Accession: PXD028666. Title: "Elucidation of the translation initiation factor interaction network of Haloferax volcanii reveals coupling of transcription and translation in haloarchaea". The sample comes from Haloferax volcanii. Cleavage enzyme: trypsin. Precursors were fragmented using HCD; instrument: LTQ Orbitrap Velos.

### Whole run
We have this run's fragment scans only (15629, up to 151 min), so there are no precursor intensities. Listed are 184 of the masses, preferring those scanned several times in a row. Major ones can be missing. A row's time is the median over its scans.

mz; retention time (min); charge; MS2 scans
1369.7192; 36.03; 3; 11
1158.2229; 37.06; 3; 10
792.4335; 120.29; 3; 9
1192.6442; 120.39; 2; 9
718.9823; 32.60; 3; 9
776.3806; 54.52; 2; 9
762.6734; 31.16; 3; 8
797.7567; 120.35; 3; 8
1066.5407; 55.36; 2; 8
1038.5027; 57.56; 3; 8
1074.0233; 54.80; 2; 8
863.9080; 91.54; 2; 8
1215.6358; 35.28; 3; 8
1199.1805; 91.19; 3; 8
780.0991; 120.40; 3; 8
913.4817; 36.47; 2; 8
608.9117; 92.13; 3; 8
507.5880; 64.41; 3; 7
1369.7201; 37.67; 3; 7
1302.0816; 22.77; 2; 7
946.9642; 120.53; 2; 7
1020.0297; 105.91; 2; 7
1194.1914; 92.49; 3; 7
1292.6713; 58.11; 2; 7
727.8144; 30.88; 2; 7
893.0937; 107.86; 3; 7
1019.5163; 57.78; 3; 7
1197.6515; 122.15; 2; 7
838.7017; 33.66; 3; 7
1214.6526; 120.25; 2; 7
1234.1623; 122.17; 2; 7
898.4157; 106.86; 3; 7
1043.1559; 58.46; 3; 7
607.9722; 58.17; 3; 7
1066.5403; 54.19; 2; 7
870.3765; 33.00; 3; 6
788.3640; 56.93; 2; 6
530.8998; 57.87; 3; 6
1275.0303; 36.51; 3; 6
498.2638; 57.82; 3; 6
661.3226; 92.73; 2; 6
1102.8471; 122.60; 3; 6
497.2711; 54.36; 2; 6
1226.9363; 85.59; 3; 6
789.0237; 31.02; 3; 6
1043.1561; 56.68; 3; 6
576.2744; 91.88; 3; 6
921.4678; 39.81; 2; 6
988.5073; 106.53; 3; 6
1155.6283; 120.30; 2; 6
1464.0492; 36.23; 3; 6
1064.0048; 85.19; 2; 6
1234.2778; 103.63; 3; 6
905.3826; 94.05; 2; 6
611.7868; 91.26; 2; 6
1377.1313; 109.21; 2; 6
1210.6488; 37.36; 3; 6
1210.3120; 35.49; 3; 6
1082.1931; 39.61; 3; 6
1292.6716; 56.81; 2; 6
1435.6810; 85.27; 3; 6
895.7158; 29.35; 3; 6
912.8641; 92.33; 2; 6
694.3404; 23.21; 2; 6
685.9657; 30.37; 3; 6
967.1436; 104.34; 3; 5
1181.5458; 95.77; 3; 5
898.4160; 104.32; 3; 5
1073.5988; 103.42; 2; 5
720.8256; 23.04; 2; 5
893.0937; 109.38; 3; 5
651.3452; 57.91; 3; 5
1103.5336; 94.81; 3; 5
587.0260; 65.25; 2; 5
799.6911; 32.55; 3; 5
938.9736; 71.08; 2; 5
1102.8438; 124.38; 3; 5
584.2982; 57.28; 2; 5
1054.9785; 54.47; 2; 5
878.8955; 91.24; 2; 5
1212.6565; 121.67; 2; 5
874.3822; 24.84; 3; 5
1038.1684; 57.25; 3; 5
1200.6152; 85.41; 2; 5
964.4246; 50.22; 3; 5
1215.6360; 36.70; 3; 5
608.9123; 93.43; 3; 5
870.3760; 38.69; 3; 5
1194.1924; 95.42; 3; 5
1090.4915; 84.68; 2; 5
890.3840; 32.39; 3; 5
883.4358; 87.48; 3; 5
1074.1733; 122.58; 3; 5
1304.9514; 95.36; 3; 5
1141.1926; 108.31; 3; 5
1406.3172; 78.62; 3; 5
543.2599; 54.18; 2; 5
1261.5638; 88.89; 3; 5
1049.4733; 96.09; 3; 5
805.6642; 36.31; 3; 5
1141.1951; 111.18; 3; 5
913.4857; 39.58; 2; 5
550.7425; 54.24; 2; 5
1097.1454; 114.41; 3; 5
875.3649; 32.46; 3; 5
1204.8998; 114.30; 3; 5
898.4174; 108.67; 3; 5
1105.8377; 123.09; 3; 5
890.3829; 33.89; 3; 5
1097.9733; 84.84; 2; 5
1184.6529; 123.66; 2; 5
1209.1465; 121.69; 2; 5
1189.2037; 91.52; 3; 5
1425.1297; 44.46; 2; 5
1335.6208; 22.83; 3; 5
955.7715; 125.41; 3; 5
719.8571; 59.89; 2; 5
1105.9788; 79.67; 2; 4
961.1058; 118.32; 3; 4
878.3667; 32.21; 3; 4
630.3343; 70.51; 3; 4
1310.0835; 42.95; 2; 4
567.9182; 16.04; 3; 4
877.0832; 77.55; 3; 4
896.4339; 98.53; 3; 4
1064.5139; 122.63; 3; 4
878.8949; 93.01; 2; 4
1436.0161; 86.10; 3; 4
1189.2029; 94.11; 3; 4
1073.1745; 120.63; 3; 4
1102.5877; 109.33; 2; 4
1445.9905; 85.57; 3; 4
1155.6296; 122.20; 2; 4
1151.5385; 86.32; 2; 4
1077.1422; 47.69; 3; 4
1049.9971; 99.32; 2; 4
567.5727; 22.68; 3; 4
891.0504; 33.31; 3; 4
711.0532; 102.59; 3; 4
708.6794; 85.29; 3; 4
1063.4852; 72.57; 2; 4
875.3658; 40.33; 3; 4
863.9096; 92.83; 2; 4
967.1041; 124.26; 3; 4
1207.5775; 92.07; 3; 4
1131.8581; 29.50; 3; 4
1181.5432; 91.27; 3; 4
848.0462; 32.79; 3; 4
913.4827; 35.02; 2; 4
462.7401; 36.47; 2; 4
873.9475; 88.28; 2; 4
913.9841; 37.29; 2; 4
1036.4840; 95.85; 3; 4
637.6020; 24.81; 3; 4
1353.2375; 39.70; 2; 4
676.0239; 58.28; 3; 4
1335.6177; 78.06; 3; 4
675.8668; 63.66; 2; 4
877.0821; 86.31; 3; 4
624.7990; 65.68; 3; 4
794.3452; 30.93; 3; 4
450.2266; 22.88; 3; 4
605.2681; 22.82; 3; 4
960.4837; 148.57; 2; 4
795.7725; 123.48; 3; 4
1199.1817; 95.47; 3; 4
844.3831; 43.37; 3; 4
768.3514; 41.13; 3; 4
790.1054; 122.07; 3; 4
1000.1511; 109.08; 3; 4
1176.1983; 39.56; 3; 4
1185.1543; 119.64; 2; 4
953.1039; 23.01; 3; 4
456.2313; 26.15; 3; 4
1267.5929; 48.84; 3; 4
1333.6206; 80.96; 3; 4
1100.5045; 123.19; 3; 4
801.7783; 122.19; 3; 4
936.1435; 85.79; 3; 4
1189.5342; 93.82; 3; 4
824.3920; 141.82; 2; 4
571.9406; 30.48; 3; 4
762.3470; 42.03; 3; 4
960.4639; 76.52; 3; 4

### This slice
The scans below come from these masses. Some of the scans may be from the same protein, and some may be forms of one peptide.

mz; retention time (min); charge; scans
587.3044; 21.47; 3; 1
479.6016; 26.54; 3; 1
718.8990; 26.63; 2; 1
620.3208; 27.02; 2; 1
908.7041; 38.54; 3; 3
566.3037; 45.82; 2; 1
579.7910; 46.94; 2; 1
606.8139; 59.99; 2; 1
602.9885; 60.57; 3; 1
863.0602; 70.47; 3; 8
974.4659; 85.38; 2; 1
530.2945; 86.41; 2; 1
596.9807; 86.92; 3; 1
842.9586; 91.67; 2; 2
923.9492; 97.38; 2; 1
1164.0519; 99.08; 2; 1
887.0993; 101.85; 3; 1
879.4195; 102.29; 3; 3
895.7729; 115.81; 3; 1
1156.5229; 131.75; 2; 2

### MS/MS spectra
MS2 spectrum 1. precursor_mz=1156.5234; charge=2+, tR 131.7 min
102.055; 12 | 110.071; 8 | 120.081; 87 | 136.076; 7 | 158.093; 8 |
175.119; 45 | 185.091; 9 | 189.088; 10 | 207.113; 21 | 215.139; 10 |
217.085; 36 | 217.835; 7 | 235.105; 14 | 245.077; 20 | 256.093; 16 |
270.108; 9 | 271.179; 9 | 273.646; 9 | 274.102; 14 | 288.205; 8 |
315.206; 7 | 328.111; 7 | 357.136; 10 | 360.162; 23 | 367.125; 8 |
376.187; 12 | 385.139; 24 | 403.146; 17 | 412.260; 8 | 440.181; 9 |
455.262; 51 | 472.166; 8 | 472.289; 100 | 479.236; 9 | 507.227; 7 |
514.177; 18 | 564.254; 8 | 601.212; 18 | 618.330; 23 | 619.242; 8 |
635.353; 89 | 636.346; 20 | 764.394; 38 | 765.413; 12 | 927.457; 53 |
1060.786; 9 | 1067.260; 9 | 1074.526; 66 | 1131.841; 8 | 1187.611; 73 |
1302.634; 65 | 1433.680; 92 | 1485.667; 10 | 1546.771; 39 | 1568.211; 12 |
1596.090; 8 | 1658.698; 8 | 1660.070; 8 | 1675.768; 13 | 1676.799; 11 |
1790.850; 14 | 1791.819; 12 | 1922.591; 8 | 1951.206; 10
Interpreted peaks: 175.119 [y1 +R], 288.205 [y2 +L], 472.289 [y4 +PS], 635.353 [y5 +Y], 764.394 [y6 +E], 927.457 [y7 +Y], 1074.526 [y8 +F], 1187.611 [y9 +L], 1302.634 [y10 +D], 1433.680 [y11 +M], 1546.771 [y12 +L], 235.105 [b2 +FS], 158.093 [y1-NH3], 271.179 [y2-NH3], 455.262 [y4-NH3], 618.330 [y5-NH3], 619.242 [b6-H2O], 207.113 [a2], 185.091 [internal PS], 245.077 [internal DE], 256.093 [internal SEG-H2O], 274.102 [internal SEG], 360.162 [internal LMD], 376.187 [internal DLF], 403.146 [internal EGTD], 440.181 [internal FYE], 507.227 [internal MDLF], 102.055 [E immonium], 120.081 [F immonium], 136.076 [Y immonium]
Suggested sequence: FSEGTDELMDLFYEYPSLR, probability 99%
From: Helix-turn-helix domain-containing protein (JK351_18535, A0A8T5C8S0)

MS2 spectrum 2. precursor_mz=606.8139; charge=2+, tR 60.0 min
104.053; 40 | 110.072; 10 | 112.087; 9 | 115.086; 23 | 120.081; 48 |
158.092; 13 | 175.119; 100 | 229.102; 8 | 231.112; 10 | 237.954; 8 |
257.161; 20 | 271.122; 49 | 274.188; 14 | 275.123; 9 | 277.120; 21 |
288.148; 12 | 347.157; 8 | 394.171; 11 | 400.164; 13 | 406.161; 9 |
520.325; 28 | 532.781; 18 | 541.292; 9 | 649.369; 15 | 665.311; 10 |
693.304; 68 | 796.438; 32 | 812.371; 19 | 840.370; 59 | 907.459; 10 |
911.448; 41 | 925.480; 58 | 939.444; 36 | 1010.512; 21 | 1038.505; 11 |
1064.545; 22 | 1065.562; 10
Interpreted peaks: 175.119 [y1 +R], 274.188 [y2 +V], 520.325 [y4 +FV], 649.369 [y5 +E], 796.438 [y6 +F], 925.480 [y7 +E], 541.292 [y8²⁺ +R], 288.148 [b2 +MR], 693.304 [b5 +EFE], 347.157 [b5²⁺], 840.370 [b6 +F], 939.444 [b7 +V], 1038.505 [b8 +V], 158.092 [y1-NH3], 257.161 [y2-NH3], 907.459 [y7-H2O], 1064.545 [y8-NH3], 532.781 [y8-NH3²⁺], 271.122 [b2-NH3], 400.164 [b3-NH3], 665.311 [a5], 911.448 [a7], 1010.512 [a8], 277.120 [internal EF], 406.161 [internal EFE], 104.053 [M immonium], 112.087 [R-NH3 immonium], 120.081 [F immonium]
Suggested sequence: MREFEFVVR, probability 99%
From: Helix-turn-helix domain-containing protein (JK351_18535, A0A8T5C8S0)

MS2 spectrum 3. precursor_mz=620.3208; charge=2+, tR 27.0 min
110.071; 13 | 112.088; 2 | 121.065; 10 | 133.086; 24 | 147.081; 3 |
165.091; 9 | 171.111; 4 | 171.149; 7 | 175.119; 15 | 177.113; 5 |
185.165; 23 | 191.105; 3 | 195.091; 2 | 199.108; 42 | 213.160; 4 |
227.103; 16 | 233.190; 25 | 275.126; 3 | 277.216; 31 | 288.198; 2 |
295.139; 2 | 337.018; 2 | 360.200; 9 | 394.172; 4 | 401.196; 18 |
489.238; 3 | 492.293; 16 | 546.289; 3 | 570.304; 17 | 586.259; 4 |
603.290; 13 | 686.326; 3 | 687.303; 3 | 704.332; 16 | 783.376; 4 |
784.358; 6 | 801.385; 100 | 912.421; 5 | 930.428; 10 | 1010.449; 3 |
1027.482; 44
Interpreted peaks: 175.119 [y1 +R], 360.200 [y3 +GQ], 489.238 [y4 +E], 603.290 [y5 +N], 704.332 [y6 +T], 801.385 [y7 +P], 401.196 [y7²⁺], 930.428 [y8 +E], 1027.482 [y9 +P], 213.160 [b2 +VI], 586.259 [y5-NH3], 686.326 [y6-H2O], 687.303 [y6-NH3], 783.376 [y7-H2O], 784.358 [y7-NH3], 912.421 [y8-H2O], 1010.449 [y9-NH3], 185.165 [a2], 171.111 [internal PT-CO], 199.108 [internal PT], 227.103 [internal PE], 112.088 [R-NH3 immonium]
Suggested sequence: VIPEPTNEGQR, probability 99%
From: Ribonuclease J (rnj, A0A6C0UW94)

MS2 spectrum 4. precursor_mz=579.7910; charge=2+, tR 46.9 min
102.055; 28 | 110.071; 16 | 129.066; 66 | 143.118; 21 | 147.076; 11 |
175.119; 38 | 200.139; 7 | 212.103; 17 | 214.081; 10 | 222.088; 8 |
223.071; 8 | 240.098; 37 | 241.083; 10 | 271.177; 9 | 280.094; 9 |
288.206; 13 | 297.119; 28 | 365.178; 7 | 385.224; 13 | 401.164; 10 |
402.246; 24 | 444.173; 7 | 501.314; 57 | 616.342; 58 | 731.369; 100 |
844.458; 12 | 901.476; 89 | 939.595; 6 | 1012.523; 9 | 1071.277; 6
Interpreted peaks: 175.119 [y1 +R], 288.206 [y2 +I], 402.246 [y3 +N], 501.314 [y4 +V], 616.342 [y5 +D], 731.369 [y6 +D], 844.458 [y7 +L], 901.476 [y8 +G], 271.177 [y2-NH3], 385.224 [y3-NH3], 240.098 [b2-H2O], 241.083 [b2-NH3], 297.119 [b3-H2O], 102.055 [a1], 444.173 [internal DDVN]
Suggested sequence: EQGLDDVNIR, probability 99%
From: DNA-directed RNA polymerase subunit Rpo1C (rpoA2, A0A558GCB9)

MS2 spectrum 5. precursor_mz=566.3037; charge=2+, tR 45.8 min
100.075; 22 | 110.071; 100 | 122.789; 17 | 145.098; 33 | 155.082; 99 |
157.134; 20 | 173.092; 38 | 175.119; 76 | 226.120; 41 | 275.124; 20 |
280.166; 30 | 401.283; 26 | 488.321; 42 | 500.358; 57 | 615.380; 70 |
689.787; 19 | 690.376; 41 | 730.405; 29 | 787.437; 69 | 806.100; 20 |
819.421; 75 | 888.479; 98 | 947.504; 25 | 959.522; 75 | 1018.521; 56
Interpreted peaks: 175.119 [y1 +R], 401.283 [y3 +LI], 500.358 [y4 +V], 615.380 [y5 +D], 730.405 [y6 +D], 787.437 [y7 +G], 888.479 [y8 +T], 959.522 [y9 +A], 173.092 [b2 +AT], 155.082 [b2-H2O], 226.120 [b3-H2O], 145.098 [a2]
Suggested sequence: ATATGDDVLIR, probability 99%
From: Phosphoenolpyruvate synthase (ppsA, A0A558G8R4)

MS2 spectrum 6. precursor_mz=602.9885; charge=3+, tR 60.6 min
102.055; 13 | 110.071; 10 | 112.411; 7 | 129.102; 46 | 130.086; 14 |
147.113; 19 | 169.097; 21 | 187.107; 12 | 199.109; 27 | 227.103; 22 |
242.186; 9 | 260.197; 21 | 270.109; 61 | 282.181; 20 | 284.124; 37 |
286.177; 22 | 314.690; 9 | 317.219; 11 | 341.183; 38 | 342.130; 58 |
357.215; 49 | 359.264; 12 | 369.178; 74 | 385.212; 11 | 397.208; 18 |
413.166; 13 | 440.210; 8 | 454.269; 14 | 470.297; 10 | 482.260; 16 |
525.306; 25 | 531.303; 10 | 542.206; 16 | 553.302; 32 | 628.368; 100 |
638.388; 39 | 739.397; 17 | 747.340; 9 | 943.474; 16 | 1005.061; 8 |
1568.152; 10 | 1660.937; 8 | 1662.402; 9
Interpreted peaks: 147.113 [y1 +K], 260.197 [y2 +I], 359.264 [y3 +V], 628.368 [y6 +PGD], 314.690 [y6²⁺], 943.474 [y9 +DAE], 242.186 [b2 +LK], 357.215 [b3 +D], 454.269 [b4 +P], 525.306 [b5 +A], 638.388 [b6 +L], 129.102 [y1-H2O], 130.086 [y1-NH3], 739.397 [y7-H2O], 270.109 [internal PGD], 282.181 [internal PAL], 284.124 [internal DPA], 341.183 [internal KDP], 342.130 [internal PED], 369.178 [internal PGDV], 385.212 [internal GDVI], 397.208 [internal DPAL], 413.166 [internal PEDA], 482.260 [internal PGDVI], 542.206 [internal PEDAE], 102.055 [E immonium]
Suggested sequence: LKDPALPEDAEPGDVIK, probability 99%
From: DNA-directed RNA polymerase subunit Rpo5 (rpo5, A0A558GCC6)

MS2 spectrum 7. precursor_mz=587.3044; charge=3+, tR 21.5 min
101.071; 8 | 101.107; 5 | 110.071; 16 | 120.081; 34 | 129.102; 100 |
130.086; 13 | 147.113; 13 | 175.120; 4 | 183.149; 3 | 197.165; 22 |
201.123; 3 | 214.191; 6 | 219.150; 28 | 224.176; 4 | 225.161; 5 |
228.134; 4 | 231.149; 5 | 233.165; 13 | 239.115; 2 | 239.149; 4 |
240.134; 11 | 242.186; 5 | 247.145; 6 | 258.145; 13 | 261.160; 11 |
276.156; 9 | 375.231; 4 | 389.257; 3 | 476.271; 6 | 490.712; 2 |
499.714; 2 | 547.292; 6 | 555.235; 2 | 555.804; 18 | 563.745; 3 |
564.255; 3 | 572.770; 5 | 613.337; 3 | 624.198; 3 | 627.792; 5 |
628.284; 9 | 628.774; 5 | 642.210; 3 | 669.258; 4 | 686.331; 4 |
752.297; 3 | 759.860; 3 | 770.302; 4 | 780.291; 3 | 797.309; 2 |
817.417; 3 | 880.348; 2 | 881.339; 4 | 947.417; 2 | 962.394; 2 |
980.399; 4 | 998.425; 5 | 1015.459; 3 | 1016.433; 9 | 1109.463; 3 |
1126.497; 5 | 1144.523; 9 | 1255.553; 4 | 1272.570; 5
Interpreted peaks: no assignments
Suggested sequence: not identified

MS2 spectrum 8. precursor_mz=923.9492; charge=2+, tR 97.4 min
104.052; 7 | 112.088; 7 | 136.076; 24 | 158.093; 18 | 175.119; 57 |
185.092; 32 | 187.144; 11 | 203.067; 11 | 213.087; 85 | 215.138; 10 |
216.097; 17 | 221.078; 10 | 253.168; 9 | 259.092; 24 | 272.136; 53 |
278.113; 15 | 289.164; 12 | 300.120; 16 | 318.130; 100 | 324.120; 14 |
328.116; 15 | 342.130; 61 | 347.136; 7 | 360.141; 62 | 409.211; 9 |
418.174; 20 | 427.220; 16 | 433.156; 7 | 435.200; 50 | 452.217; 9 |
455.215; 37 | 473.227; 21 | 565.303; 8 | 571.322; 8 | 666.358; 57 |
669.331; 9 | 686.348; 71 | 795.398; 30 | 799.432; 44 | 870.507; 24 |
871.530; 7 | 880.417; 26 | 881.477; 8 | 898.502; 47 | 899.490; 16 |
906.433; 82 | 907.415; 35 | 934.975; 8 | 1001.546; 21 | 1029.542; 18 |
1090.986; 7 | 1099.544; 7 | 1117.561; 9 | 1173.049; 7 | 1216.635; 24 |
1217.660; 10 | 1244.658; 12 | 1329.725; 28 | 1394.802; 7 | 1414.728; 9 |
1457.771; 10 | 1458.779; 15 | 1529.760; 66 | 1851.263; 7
Interpreted peaks: 221.078 [y2 +DS], 318.130 [y3 +P], 433.156 [y4 +D], 571.322 [b5], 686.348 [b6 +D], 799.432 [b7 +L], 898.502 [b8 +V], 1029.542 [b9 +M], 1414.728 [b13], 1529.760 [b14 +D], 203.067 [y2-H2O], 300.120 [y3-H2O], 253.168 [b2-NH3], 881.477 [b8-NH3], 1099.544 [b10-NH3], 870.507 [a8], 1001.546 [a9], 328.116 [internal DPD], 347.136 [internal MSQ], 104.052 [M immonium], 112.088 [R-NH3 immonium]
Suggested sequence: LRTAEDLVMSQLGDPDS, probability 99%
From: Helix-turn-helix domain-containing protein (JK351_18535, A0A8T5C8S0)

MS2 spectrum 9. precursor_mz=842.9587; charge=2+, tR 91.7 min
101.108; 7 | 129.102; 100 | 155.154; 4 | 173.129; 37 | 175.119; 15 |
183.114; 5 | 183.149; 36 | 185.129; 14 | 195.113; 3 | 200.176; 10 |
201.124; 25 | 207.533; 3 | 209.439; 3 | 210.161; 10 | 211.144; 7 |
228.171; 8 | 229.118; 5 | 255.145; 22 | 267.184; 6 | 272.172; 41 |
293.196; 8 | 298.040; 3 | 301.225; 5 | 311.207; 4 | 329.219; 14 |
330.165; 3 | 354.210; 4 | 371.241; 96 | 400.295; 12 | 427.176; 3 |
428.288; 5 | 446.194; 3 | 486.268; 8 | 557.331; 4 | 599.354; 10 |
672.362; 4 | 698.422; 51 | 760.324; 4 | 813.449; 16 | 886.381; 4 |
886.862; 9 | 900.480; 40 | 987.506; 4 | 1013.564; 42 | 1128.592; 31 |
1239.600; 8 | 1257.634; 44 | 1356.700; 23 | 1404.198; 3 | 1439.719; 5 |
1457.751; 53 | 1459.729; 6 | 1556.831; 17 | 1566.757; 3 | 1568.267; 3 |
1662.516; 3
Interpreted peaks: 175.119 [y1 +R], 272.172 [y2 +P], 371.241 [y3 +V], 486.268 [y4 +D], 599.354 [y5 +L], 698.422 [y6 +V], 813.449 [y7 +D], 900.480 [y8 +S], 1013.564 [y9 +L], 1128.592 [y10 +D], 1257.634 [y11 +E], 1356.700 [y12 +V], 1457.751 [y13 +T], 1556.831 [y14 +V], 228.171 [b2 +KV], 329.219 [b3 +T], 428.288 [b4 +V], 557.331 [b5 +E], 672.362 [b6 +D], 987.506 [b9 +LSD], 255.145 [y2-NH3], 354.210 [y3-NH3], 210.161 [b2-H2O], 211.144 [b2-NH3], 311.207 [b3-H2O], 101.108 [a1], 200.176 [a2], 301.225 [a3], 400.295 [a4], 173.129 [internal VT-CO], 183.114 [internal VT-H2O], 201.124 [internal VT], 229.118 [internal VE], 330.165 [internal TVE]
Suggested sequence: KVTVEDLSDVLDVPR, probability 99%
From: Helix-turn-helix domain-containing protein (JK351_18535, A0A8T5C8S0)

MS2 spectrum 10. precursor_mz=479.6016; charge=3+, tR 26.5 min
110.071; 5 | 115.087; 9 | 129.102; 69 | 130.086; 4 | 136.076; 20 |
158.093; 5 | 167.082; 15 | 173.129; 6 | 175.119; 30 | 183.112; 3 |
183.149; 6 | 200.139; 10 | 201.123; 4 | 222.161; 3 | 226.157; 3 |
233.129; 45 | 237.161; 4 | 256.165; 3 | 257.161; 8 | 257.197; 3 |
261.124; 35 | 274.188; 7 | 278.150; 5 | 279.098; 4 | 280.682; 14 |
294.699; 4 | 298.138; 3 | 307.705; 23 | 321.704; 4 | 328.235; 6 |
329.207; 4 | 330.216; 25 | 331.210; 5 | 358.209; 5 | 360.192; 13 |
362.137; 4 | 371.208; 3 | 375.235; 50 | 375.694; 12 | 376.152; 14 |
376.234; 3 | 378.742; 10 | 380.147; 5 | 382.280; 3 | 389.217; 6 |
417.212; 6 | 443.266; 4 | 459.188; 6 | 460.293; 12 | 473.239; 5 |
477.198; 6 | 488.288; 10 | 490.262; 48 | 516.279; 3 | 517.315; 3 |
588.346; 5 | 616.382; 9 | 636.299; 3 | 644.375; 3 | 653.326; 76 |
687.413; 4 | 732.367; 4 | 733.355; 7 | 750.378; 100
Interpreted peaks: 175.119 [y1 +R], 274.188 [y2 +V], 375.235 [y3 +T], 490.262 [y4 +D], 653.326 [y5 +Y], 750.378 [y6 +P], 375.694 [y6²⁺], 200.139 [b2 +AK], 328.235 [b3 +K], 588.346 [b5 +PY], 687.413 [b6 +V], 158.093 [y1-NH3], 257.161 [y2-NH3], 358.209 [y3-NH3], 473.239 [y4-NH3], 636.299 [y5-NH3], 732.367 [y6-H2O], 733.355 [y6-NH3], 183.112 [b2-NH3], 173.129 [internal TV-CO], 201.123 [internal TV], 226.157 [internal KP], 233.129 [internal PY-CO], 257.197 [internal KK], 261.124 [internal PY], 279.098 [internal YD], 360.192 [internal PYV], 362.137 [internal YDT-H2O], 376.152 [internal PYD], 380.147 [internal YDT], 389.217 [internal KPY], 477.198 [internal PYDT], 488.288 [internal KPYV], 517.315 [internal KKPY], 136.076 [Y immonium]
Suggested sequence: AKKPYVPYDTVR, probability 98%
From: Transcriptional regulator (FQA18_17945, A0A558FYM5)

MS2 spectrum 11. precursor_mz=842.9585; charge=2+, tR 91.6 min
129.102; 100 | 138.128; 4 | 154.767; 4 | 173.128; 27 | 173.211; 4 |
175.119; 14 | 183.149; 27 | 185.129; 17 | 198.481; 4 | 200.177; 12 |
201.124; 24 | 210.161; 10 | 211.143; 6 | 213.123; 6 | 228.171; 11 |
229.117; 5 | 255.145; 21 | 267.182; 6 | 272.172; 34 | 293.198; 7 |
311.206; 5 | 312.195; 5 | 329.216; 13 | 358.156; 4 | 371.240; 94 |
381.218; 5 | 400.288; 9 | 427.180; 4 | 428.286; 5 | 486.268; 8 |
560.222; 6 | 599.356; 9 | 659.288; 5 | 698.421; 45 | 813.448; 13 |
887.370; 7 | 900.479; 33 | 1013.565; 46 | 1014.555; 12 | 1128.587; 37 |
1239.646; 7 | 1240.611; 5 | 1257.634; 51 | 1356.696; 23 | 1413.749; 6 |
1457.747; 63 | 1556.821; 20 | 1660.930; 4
Same precursor as scan 9 and at about the same time. Shared peaks include scan 9's y7, y8, y9, y10, y11, y12, y13 and y14.
Interpreted peaks: 175.119 [y1 +R], 272.172 [y2 +P], 371.240 [y3 +V], 486.268 [y4 +D], 599.356 [y5 +L], 698.421 [y6 +V], 813.448 [y7 +D], 900.479 [y8 +S], 1013.565 [y9 +L], 1128.587 [y10 +D], 1257.634 [y11 +E], 1356.696 [y12 +V], 1457.747 [y13 +T], 1556.821 [y14 +V], 228.171 [b2 +KV], 329.216 [b3 +T], 428.286 [b4 +V], 1413.749 [b13], 255.145 [y2-NH3], 1240.611 [y11-NH3], 210.161 [b2-H2O], 211.143 [b2-NH3], 311.206 [b3-H2O], 312.195 [b3-NH3], 200.177 [a2], 173.128 [internal VT-CO], 201.124 [internal VT], 229.117 [internal VE]
Suggested sequence: KVTVEDLSDVLDVPR, probability 99%
From: Helix-turn-helix domain-containing protein (JK351_18535, A0A8T5C8S0)

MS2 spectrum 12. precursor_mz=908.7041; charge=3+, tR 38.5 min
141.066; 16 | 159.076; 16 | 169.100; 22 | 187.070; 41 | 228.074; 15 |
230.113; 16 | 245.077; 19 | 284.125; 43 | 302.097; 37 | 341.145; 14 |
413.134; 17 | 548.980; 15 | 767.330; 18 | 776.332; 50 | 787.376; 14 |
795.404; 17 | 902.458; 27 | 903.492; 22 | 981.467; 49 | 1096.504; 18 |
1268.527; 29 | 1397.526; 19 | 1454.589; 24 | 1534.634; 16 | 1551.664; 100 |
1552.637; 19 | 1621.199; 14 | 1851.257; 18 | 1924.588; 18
Interpreted peaks: 795.404 [y6], 981.467 [y8 +GE], 1096.504 [y9 +D], 1268.527 [y11 +GD], 1454.589 [y13 +GE], 1551.664 [y14 +P], 776.332 [y14²⁺], 187.070 [b2 +AD], 302.097 [b3 +D], 1534.634 [y14-NH3], 767.330 [y14-H2O²⁺], 413.134 [b4-H2O], 159.076 [a2], 230.113 [internal TQ], 245.077 [internal DE], 284.125 [internal PAD], 341.145 [internal PGEG]
Suggested sequence: ADDEPADETQTPGEGDDGEEEKSFR, probability 90%
From: Glycine-rich protein (JK351_00320, A0A8T5BUY1)

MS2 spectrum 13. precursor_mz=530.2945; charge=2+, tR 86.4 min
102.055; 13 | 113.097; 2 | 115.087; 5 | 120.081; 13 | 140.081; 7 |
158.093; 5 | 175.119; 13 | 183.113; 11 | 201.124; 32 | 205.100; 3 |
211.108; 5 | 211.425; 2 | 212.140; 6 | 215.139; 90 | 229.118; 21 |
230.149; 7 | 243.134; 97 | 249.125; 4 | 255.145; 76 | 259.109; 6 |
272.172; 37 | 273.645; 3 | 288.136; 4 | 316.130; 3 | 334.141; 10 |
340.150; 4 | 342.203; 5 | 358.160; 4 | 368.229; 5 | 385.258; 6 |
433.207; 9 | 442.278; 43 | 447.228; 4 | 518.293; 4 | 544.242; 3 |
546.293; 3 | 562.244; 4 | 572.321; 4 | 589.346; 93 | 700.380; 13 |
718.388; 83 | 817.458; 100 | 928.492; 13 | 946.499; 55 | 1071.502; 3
Interpreted peaks: 175.119 [y1 +R], 272.172 [y2 +P], 385.258 [y3 +L], 442.278 [y4 +G], 589.346 [y5 +F], 718.388 [y6 +E], 817.458 [y7 +V], 946.499 [y8 +E], 243.134 [b2 +IE], 342.203 [b3 +V], 158.093 [y1-NH3], 255.145 [y2-NH3], 368.229 [y3-NH3], 572.321 [y5-NH3], 700.380 [y6-H2O], 928.492 [y8-H2O], 215.139 [a2], 201.124 [internal EV-CO], 211.108 [internal EV-H2O], 229.118 [internal EV], 316.130 [internal EFG-H2O], 334.141 [internal EFG], 340.150 [internal EVE-H2O], 358.160 [internal EVE], 433.207 [internal VEFG], 102.055 [E immonium], 120.081 [F immonium]
Suggested sequence: IEVEFGLPR, probability 99%
From: Transcriptional regulator (FQA18_17945, A0A558FYM5)

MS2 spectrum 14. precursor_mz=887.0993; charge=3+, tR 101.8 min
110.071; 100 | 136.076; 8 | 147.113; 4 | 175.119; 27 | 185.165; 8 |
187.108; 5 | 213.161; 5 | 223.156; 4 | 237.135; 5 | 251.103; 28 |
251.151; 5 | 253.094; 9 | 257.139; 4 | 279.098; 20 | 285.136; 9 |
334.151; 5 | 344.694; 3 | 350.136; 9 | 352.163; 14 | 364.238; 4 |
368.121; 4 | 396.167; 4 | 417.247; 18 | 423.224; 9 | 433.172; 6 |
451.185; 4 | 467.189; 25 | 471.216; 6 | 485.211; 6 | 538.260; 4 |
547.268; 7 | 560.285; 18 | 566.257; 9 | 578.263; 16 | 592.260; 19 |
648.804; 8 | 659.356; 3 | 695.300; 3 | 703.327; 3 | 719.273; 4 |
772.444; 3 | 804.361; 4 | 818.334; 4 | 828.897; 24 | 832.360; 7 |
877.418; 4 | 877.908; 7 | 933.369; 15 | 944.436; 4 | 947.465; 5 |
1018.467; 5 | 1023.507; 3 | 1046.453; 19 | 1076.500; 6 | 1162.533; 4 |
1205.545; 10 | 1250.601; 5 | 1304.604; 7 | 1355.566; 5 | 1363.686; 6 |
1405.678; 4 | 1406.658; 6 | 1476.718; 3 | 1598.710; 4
Interpreted peaks: 147.113 [y1 +K], 423.224 [y3 +FE], 560.285 [y4 +H], 659.356 [y5 +V], 772.444 [y6 +I], 1250.601 [y10], 1363.686 [y11 +L], 352.163 [b3 +DVH], 467.189 [b4 +D], 566.257 [b5 +V], 703.327 [b6 +H], 818.334 [b7 +D], 933.369 [b8 +D], 1046.453 [b9 +L], 592.260 [b10²⁺ +H], 648.804 [b11²⁺ +L], 944.436 [b16²⁺], 1162.533 [y9-NH3], 334.151 [b3-H2O], 877.908 [b15-H2O²⁺], 187.108 [a2], 538.260 [a5], 1018.467 [a9], 185.165 [internal IV-CO], 213.161 [internal IV], 223.156 [internal LH-CO], 237.135 [internal VH], 251.103 [internal YD-CO], 251.151 [internal LH], 253.094 [internal HD], 257.139 [internal HF-CO], 279.098 [internal YD], 285.136 [internal HF], 368.121 [internal HDD], 110.071 [H immonium], 136.076 [Y immonium]
Suggested sequence: DVHDVHDDLHLLAEYDIVHFEK, probability 99%
From: Transcriptional regulator (FQA18_17945, A0A558FYM5)

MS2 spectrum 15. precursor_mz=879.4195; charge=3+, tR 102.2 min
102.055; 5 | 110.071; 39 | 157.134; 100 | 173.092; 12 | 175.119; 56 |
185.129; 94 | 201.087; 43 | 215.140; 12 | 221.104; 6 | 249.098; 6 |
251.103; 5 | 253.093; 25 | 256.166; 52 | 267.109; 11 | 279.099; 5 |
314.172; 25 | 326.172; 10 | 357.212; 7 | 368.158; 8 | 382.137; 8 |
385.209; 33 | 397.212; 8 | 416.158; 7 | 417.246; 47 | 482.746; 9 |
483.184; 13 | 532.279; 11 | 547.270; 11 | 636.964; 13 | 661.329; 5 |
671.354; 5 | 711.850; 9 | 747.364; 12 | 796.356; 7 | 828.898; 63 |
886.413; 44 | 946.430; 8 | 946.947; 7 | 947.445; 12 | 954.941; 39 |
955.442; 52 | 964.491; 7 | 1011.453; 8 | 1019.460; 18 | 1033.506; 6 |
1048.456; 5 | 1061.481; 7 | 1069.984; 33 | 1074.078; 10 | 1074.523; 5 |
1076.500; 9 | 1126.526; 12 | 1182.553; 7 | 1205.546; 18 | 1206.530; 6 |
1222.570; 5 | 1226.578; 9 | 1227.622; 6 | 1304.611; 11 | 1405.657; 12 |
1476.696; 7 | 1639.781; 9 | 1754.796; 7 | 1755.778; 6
Interpreted peaks: 175.119 [y1 +R], 417.246 [y3 +LE], 532.279 [y4 +D], 964.491 [y7 +FER], 482.746 [y7²⁺], 547.270 [y8²⁺ +E], 1222.570 [y9 +E], 661.329 [y10²⁺ +V], 711.850 [y11²⁺ +T], 747.364 [y12²⁺ +A], 828.898 [y13²⁺ +Y], 886.413 [y14²⁺ +D], 954.941 [y15²⁺ +H], 1019.460 [y16²⁺ +E], 1069.984 [y17²⁺ +T], 1126.526 [y18²⁺ +L], 1226.578 [y20²⁺ +AE], 185.129 [b2 +AL], 256.166 [b3 +A], 385.209 [b4 +E], 671.354 [y5-NH3], 1076.500 [y8-NH3], 1205.546 [y9-NH3], 1304.611 [y10-NH3], 1405.657 [y11-NH3], 1476.696 [y12-NH3], 1754.796 [y14-NH3], 946.430 [y15-NH3²⁺], 1061.481 [y17-NH3²⁺], 157.134 [a2], 357.212 [a4], 173.092 [internal AT], 201.087 [internal AE], 215.140 [internal LT], 249.098 [internal EH-H2O], 251.103 [internal DY-CO], 253.093 [internal HD], 267.109 [internal EH], 279.099 [internal DY], 314.172 [internal LAE], 368.158 [internal TEH], 382.137 [internal EHD], 416.158 [internal HDY], 483.184 [internal TEHD], 102.055 [E immonium], 110.071 [H immonium], 955.442 [y15²⁺+i]
Suggested sequence: ALAELTEHDYATVEEFERDLER, probability 75%

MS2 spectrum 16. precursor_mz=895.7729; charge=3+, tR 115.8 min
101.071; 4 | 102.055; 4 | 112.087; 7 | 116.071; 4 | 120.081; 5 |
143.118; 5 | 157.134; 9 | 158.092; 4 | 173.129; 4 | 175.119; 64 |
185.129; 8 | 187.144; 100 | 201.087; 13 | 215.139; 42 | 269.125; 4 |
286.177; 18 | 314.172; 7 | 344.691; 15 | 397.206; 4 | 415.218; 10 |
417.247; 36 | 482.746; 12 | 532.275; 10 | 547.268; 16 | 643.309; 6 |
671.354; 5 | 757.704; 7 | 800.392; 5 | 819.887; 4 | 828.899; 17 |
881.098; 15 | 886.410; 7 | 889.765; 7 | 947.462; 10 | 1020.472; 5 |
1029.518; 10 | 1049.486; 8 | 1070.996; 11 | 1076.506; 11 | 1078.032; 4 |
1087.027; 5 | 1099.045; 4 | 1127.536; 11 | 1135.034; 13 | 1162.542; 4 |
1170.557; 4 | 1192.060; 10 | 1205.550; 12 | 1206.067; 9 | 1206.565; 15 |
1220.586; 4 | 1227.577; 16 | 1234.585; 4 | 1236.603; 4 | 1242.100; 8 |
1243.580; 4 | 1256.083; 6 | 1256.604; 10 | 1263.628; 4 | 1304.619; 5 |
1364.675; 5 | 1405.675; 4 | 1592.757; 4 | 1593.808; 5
Interpreted peaks: 175.119 [y1 +R], 417.247 [y3 +LE], 532.275 [y4 +D], 344.691 [y5²⁺ +R], 482.746 [y7²⁺ +FE], 547.268 [y8²⁺ +E], 828.899 [y13²⁺], 886.410 [y14²⁺ +D], 185.129 [b2 +AL], 286.177 [b3 +T], 415.218 [b4 +E], 1029.518 [b9], 1263.628 [b11 +YA], 1364.675 [b12 +T], 1135.034 [b19²⁺], 158.092 [y1-NH3], 671.354 [y5-NH3], 800.392 [y6-NH3], 947.462 [y7-NH3], 1076.506 [y8-NH3], 1205.550 [y9-NH3], 1304.619 [y10-NH3], 819.887 [y13-H2O²⁺], 1020.472 [y16-NH3²⁺], 1070.996 [y17-NH3²⁺], 1127.536 [y18-NH3²⁺], 1192.060 [y19-NH3²⁺], 1242.100 [y20-H2O²⁺], 397.206 [b4-H2O], 157.134 [a2], 889.765 [precursor-H2O³⁺], 187.144 [internal LT-CO], 215.139 [internal LT], 102.055 [E immonium], 112.087 [R-NH3 immonium], 120.081 [F immonium]
Suggested sequence: ALTELTERDYATVEEFERDLER, probability 75%

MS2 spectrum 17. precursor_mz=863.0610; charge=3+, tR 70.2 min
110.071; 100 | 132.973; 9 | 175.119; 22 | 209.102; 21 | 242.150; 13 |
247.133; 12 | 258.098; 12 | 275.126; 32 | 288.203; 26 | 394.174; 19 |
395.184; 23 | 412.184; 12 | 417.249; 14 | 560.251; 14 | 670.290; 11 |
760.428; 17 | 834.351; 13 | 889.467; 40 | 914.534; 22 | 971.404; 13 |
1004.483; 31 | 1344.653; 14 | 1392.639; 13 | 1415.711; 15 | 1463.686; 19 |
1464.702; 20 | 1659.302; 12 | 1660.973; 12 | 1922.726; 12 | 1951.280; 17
Interpreted peaks: no assignments
Suggested sequence: no peptide assigned

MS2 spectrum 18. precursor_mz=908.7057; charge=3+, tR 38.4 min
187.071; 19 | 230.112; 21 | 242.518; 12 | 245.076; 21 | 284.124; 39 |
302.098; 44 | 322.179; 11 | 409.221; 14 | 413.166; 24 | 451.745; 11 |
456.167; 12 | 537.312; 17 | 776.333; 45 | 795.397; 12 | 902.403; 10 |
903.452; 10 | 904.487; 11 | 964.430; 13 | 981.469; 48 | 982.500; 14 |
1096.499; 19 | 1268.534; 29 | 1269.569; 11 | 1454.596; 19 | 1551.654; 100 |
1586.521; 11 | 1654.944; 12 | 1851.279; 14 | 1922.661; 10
Same precursor as scan 12 and at about the same time. Recurring here: scan 12's b3, y6, y8, y9, y11, y13, y14 and y14²⁺.
Interpreted peaks: 409.221 [y3 +SFR], 537.312 [y4 +K], 795.397 [y6 +EE], 981.469 [y8 +GE], 1096.499 [y9 +D], 1268.534 [y11 +GD], 1454.596 [y13 +GE], 1551.654 [y14 +P], 776.333 [y14²⁺], 187.071 [b2 +AD], 302.098 [b3 +D], 964.430 [y8-NH3], 230.112 [internal TQ], 245.076 [internal DE], 284.124 [internal PAD], 413.166 [internal DEPA]
Suggested sequence: ADDEPADETQTPGEGDDGEEEKSFR, probability 90%
From: Glycine-rich protein (JK351_00320, A0A8T5BUY1)

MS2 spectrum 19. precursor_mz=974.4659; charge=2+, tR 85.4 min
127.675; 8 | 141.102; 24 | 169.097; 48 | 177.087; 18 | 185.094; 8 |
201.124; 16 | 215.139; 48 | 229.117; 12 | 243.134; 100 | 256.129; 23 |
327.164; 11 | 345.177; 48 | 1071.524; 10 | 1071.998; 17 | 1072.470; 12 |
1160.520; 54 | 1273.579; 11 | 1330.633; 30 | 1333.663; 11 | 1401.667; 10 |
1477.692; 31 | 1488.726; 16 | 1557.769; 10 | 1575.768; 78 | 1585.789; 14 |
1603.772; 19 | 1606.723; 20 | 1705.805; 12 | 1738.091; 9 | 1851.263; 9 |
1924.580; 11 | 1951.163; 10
Against scan 13, the neutral mass is about 888.34 Da heavier. The peaks in common include that scan's b2. Moved by the same mass: scan 13's y2 to 1160.520 (y12 here), y4 to 1330.633 (y14 here), y5 to 1477.692 (y15 here), y6 to 1606.723 (y16 here), y7 to 1705.805 (y17 here).
Interpreted peaks: 177.087 [y2 +SA], 345.177 [y4 +PA], 1160.520 [y12], 1330.633 [y14 +GL], 1477.692 [y15 +F], 1606.723 [y16 +E], 1705.805 [y17 +V], 243.134 [b2 +IE], 1603.772 [b15], 327.164 [y4-H2O], 215.139 [a2], 1575.768 [a15], 141.102 [internal PA-CO], 169.097 [internal PA], 185.094 [internal SP], 201.124 [internal EV-CO], 229.117 [internal EV], 256.129 [internal SPA]
Suggested sequence: IEVEFGLPRDEGSSSPASA, probability 90%
From: Transcriptional regulator (FQA18_17945, A0A558FYM5)

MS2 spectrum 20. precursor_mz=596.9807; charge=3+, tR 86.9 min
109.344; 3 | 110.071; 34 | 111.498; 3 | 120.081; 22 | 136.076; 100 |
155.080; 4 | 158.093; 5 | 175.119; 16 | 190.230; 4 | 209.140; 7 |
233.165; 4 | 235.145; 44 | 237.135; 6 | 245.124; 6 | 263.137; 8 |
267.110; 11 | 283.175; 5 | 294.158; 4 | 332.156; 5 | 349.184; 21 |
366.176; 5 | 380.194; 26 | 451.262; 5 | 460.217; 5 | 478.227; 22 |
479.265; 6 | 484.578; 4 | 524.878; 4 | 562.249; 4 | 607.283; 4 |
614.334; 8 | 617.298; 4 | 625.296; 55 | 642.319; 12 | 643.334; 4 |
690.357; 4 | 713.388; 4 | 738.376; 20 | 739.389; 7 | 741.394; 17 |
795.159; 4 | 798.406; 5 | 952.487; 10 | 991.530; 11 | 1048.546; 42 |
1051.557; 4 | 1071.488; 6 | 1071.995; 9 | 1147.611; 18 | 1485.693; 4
Interpreted peaks: 175.119 [y1 +R], 349.184 [y3 +SS], 478.227 [y4 +E], 625.296 [y5 +F], 738.376 [y6 +I], 991.530 [y9 +PGV], 1048.546 [y10 +G], 1147.611 [y11 +V], 263.137 [b2 +YV], 642.319 [b5 +LEH], 741.394 [b6 +V], 798.406 [b7 +G], 952.487 [b9 +PG], 1051.557 [b10 +V], 158.093 [y1-NH3], 332.156 [y3-NH3], 460.217 [y4-H2O], 607.283 [y5-H2O], 245.124 [b2-H2O], 235.145 [a2], 614.334 [a5], 155.080 [internal GP], 209.140 [internal HV-CO], 237.135 [internal HV], 267.110 [internal EH], 294.158 [internal HVG], 366.176 [internal EHV], 380.194 [internal LEH], 479.265 [internal VLEH], 110.071 [H immonium], 120.081 [F immonium], 136.076 [Y immonium]
Suggested sequence: YVLEHVGPGVIFESSR, probability 99%
From: Helix-turn-helix domain-containing protein (JK351_18535, A0A8T5C8S0)

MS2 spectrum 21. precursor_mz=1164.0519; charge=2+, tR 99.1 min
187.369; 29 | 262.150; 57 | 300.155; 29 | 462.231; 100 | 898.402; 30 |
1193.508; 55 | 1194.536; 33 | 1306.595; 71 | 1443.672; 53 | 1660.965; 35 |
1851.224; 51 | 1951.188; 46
Interpreted peaks: 262.150 [y2 +SR], 462.231 [y4 +AE], 1193.508 [y11], 1306.595 [y12 +L], 1443.672 [y13 +H], 300.155 [b3 +EGL]
Suggested sequence: EGLQLDVEHLTSAGNWDAESR, probability 90%
From: Helix-turn-helix domain-containing protein (JK351_18535, A0A8T5C8S0)

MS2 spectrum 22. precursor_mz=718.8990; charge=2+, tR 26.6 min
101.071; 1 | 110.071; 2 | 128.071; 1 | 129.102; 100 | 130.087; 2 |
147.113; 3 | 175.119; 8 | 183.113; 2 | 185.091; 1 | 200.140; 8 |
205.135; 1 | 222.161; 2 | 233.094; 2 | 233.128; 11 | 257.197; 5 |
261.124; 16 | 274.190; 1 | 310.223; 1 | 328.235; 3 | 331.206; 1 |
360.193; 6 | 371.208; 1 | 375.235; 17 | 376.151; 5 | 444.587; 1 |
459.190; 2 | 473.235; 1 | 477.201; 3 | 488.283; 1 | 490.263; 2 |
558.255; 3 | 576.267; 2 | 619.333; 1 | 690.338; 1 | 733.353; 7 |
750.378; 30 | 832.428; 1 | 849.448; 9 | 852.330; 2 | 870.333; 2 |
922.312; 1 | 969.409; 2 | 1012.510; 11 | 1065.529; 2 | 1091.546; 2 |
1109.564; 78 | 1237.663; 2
The same neutral mass as scan 10, in a different charge state and at about the same time. The peaks in common include that scan's b2, b3, y1, y2, y3, y4 and y6.
Interpreted peaks: 175.119 [y1 +R], 274.190 [y2 +V], 375.235 [y3 +T], 490.263 [y4 +D], 750.378 [y6 +PY], 849.448 [y7 +V], 1012.510 [y8 +Y], 1109.564 [y9 +P], 1237.663 [y10 +K], 619.333 [y10²⁺], 200.140 [b2 +AK], 328.235 [b3 +K], 473.235 [y4-NH3], 733.353 [y6-NH3], 832.428 [y7-NH3], 1091.546 [y9-H2O], 183.113 [b2-NH3], 310.223 [b3-H2O], 233.128 [internal PY-CO], 257.197 [internal KK], 261.124 [internal PY], 360.193 [internal PYV], 376.151 [internal PYD], 477.201 [internal PYDT], 576.267 [internal PYDTV]
Suggested sequence: AKKPYVPYDTVR, probability 99%
From: Transcriptional regulator (FQA18_17945, A0A558FYM5)

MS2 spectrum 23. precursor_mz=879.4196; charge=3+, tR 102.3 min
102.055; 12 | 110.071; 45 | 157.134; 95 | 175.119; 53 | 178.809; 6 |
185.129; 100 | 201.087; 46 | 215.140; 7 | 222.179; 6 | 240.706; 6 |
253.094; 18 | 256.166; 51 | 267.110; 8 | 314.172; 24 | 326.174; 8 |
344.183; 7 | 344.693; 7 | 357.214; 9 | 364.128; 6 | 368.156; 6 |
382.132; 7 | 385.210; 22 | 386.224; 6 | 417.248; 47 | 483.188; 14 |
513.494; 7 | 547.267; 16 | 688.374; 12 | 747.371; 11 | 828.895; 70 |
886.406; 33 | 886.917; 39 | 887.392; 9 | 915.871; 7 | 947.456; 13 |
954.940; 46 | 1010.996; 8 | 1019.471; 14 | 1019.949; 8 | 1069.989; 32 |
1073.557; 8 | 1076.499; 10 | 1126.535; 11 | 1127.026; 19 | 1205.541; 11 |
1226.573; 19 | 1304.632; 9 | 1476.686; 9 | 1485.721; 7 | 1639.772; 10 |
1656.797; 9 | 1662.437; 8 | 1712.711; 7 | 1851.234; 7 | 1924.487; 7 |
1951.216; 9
Interpreted peaks: 175.119 [y1 +R], 417.248 [y3 +LE], 688.374 [y5 +RD], 344.693 [y5²⁺], 547.267 [y8²⁺ +EFE], 747.371 [y12²⁺], 1656.797 [y13 +Y], 828.895 [y13²⁺], 886.406 [y14²⁺ +D], 954.940 [y15²⁺ +H], 1019.471 [y16²⁺ +E], 1069.989 [y17²⁺ +T], 1126.535 [y18²⁺ +L], 1226.573 [y20²⁺ +AE], 185.129 [b2 +AL], 256.166 [b3 +A], 385.210 [b4 +E], 947.456 [y7-NH3], 1076.499 [y8-NH3], 1205.541 [y9-NH3], 1304.632 [y10-NH3], 1476.686 [y12-NH3], 1639.772 [y13-NH3], 157.134 [a2], 357.214 [a4], 201.087 [internal AE], 215.140 [internal LT], 253.094 [internal HD], 267.110 [internal EH], 314.172 [internal LAE], 326.174 [internal ELT-H2O], 344.183 [internal ELT], 368.156 [internal TEH], 483.188 [internal TEHD], 102.055 [E immonium], 110.071 [H immonium]
Suggested sequence: ALAELTEHDYATVEEFERDLER, probability 75%

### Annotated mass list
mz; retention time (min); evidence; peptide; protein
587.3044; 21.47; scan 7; unknown; -
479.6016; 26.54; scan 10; AKKPYVPYDTVR; Transcriptional regulator (A0A558FYM5)
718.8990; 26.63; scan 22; AKKPYVPYDTVR; Transcriptional regulator (A0A558FYM5)
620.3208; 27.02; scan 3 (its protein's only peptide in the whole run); VIPEPTNEGQR; rnj (rests on one peptide)
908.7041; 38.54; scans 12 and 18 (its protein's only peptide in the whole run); ADDEPADETQTPGEGDDGEEEKSFR; Glycine-rich protein (A0A8T5BUY1) (rests on one peptide)
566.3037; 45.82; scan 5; ATATGDDVLIR; ppsA
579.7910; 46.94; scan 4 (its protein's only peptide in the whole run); EQGLDDVNIR; rpoA2 (rests on one peptide)
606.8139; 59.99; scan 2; MREFEFVVR; Helix-turn-helix domain-containing protein (A0A8T5C8S0)
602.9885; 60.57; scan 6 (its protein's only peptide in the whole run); LKDPALPEDAEPGDVIK; rpo5 (rests on one peptide)
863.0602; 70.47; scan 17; unknown; -
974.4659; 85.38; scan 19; IEVEFGLPRDEGSSSPASA; Transcriptional regulator (A0A558FYM5)
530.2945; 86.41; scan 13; IEVEFGLPR; Transcriptional regulator (A0A558FYM5)
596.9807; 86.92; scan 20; YVLEHVGPGVIFESSR; Helix-turn-helix domain-containing protein (A0A8T5C8S0)
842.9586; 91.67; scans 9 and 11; KVTVEDLSDVLDVPR; Helix-turn-helix domain-containing protein (A0A8T5C8S0)
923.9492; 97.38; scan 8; LRTAEDLVMSQLGDPDS; Helix-turn-helix domain-containing protein (A0A8T5C8S0)
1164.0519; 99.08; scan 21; EGLQLDVEHLTSAGNWDAESR; Helix-turn-helix domain-containing protein (A0A8T5C8S0)
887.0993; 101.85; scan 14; DVHDVHDDLHLLAEYDIVHFEK; Transcriptional regulator (A0A558FYM5)
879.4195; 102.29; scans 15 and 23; ALAELTEHDYATVEEFERDLER (uncertain); -
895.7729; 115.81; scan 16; ALTELTERDYATVEEFERDLER (uncertain); -
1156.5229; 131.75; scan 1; FSEGTDELMDLFYEYPSLR; Helix-turn-helix domain-containing protein (A0A8T5C8S0)

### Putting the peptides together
- Scans 1, 2, 8, 9, 11, 20 and 21: 6 peptides of Helix-turn-helix domain-containing protein (JK351_18535, A0A8T5C8S0). These scans cover residues 1-28, 110-125, 155-175, 202-216 and 223-239 of its 239 residues.
- Scans 10, 13, 14, 19 and 22: 4 peptides of Transcriptional regulator (FQA18_17945, A0A558FYM5). These scans cover residues 100-121 and 125-155 of its 155 residues.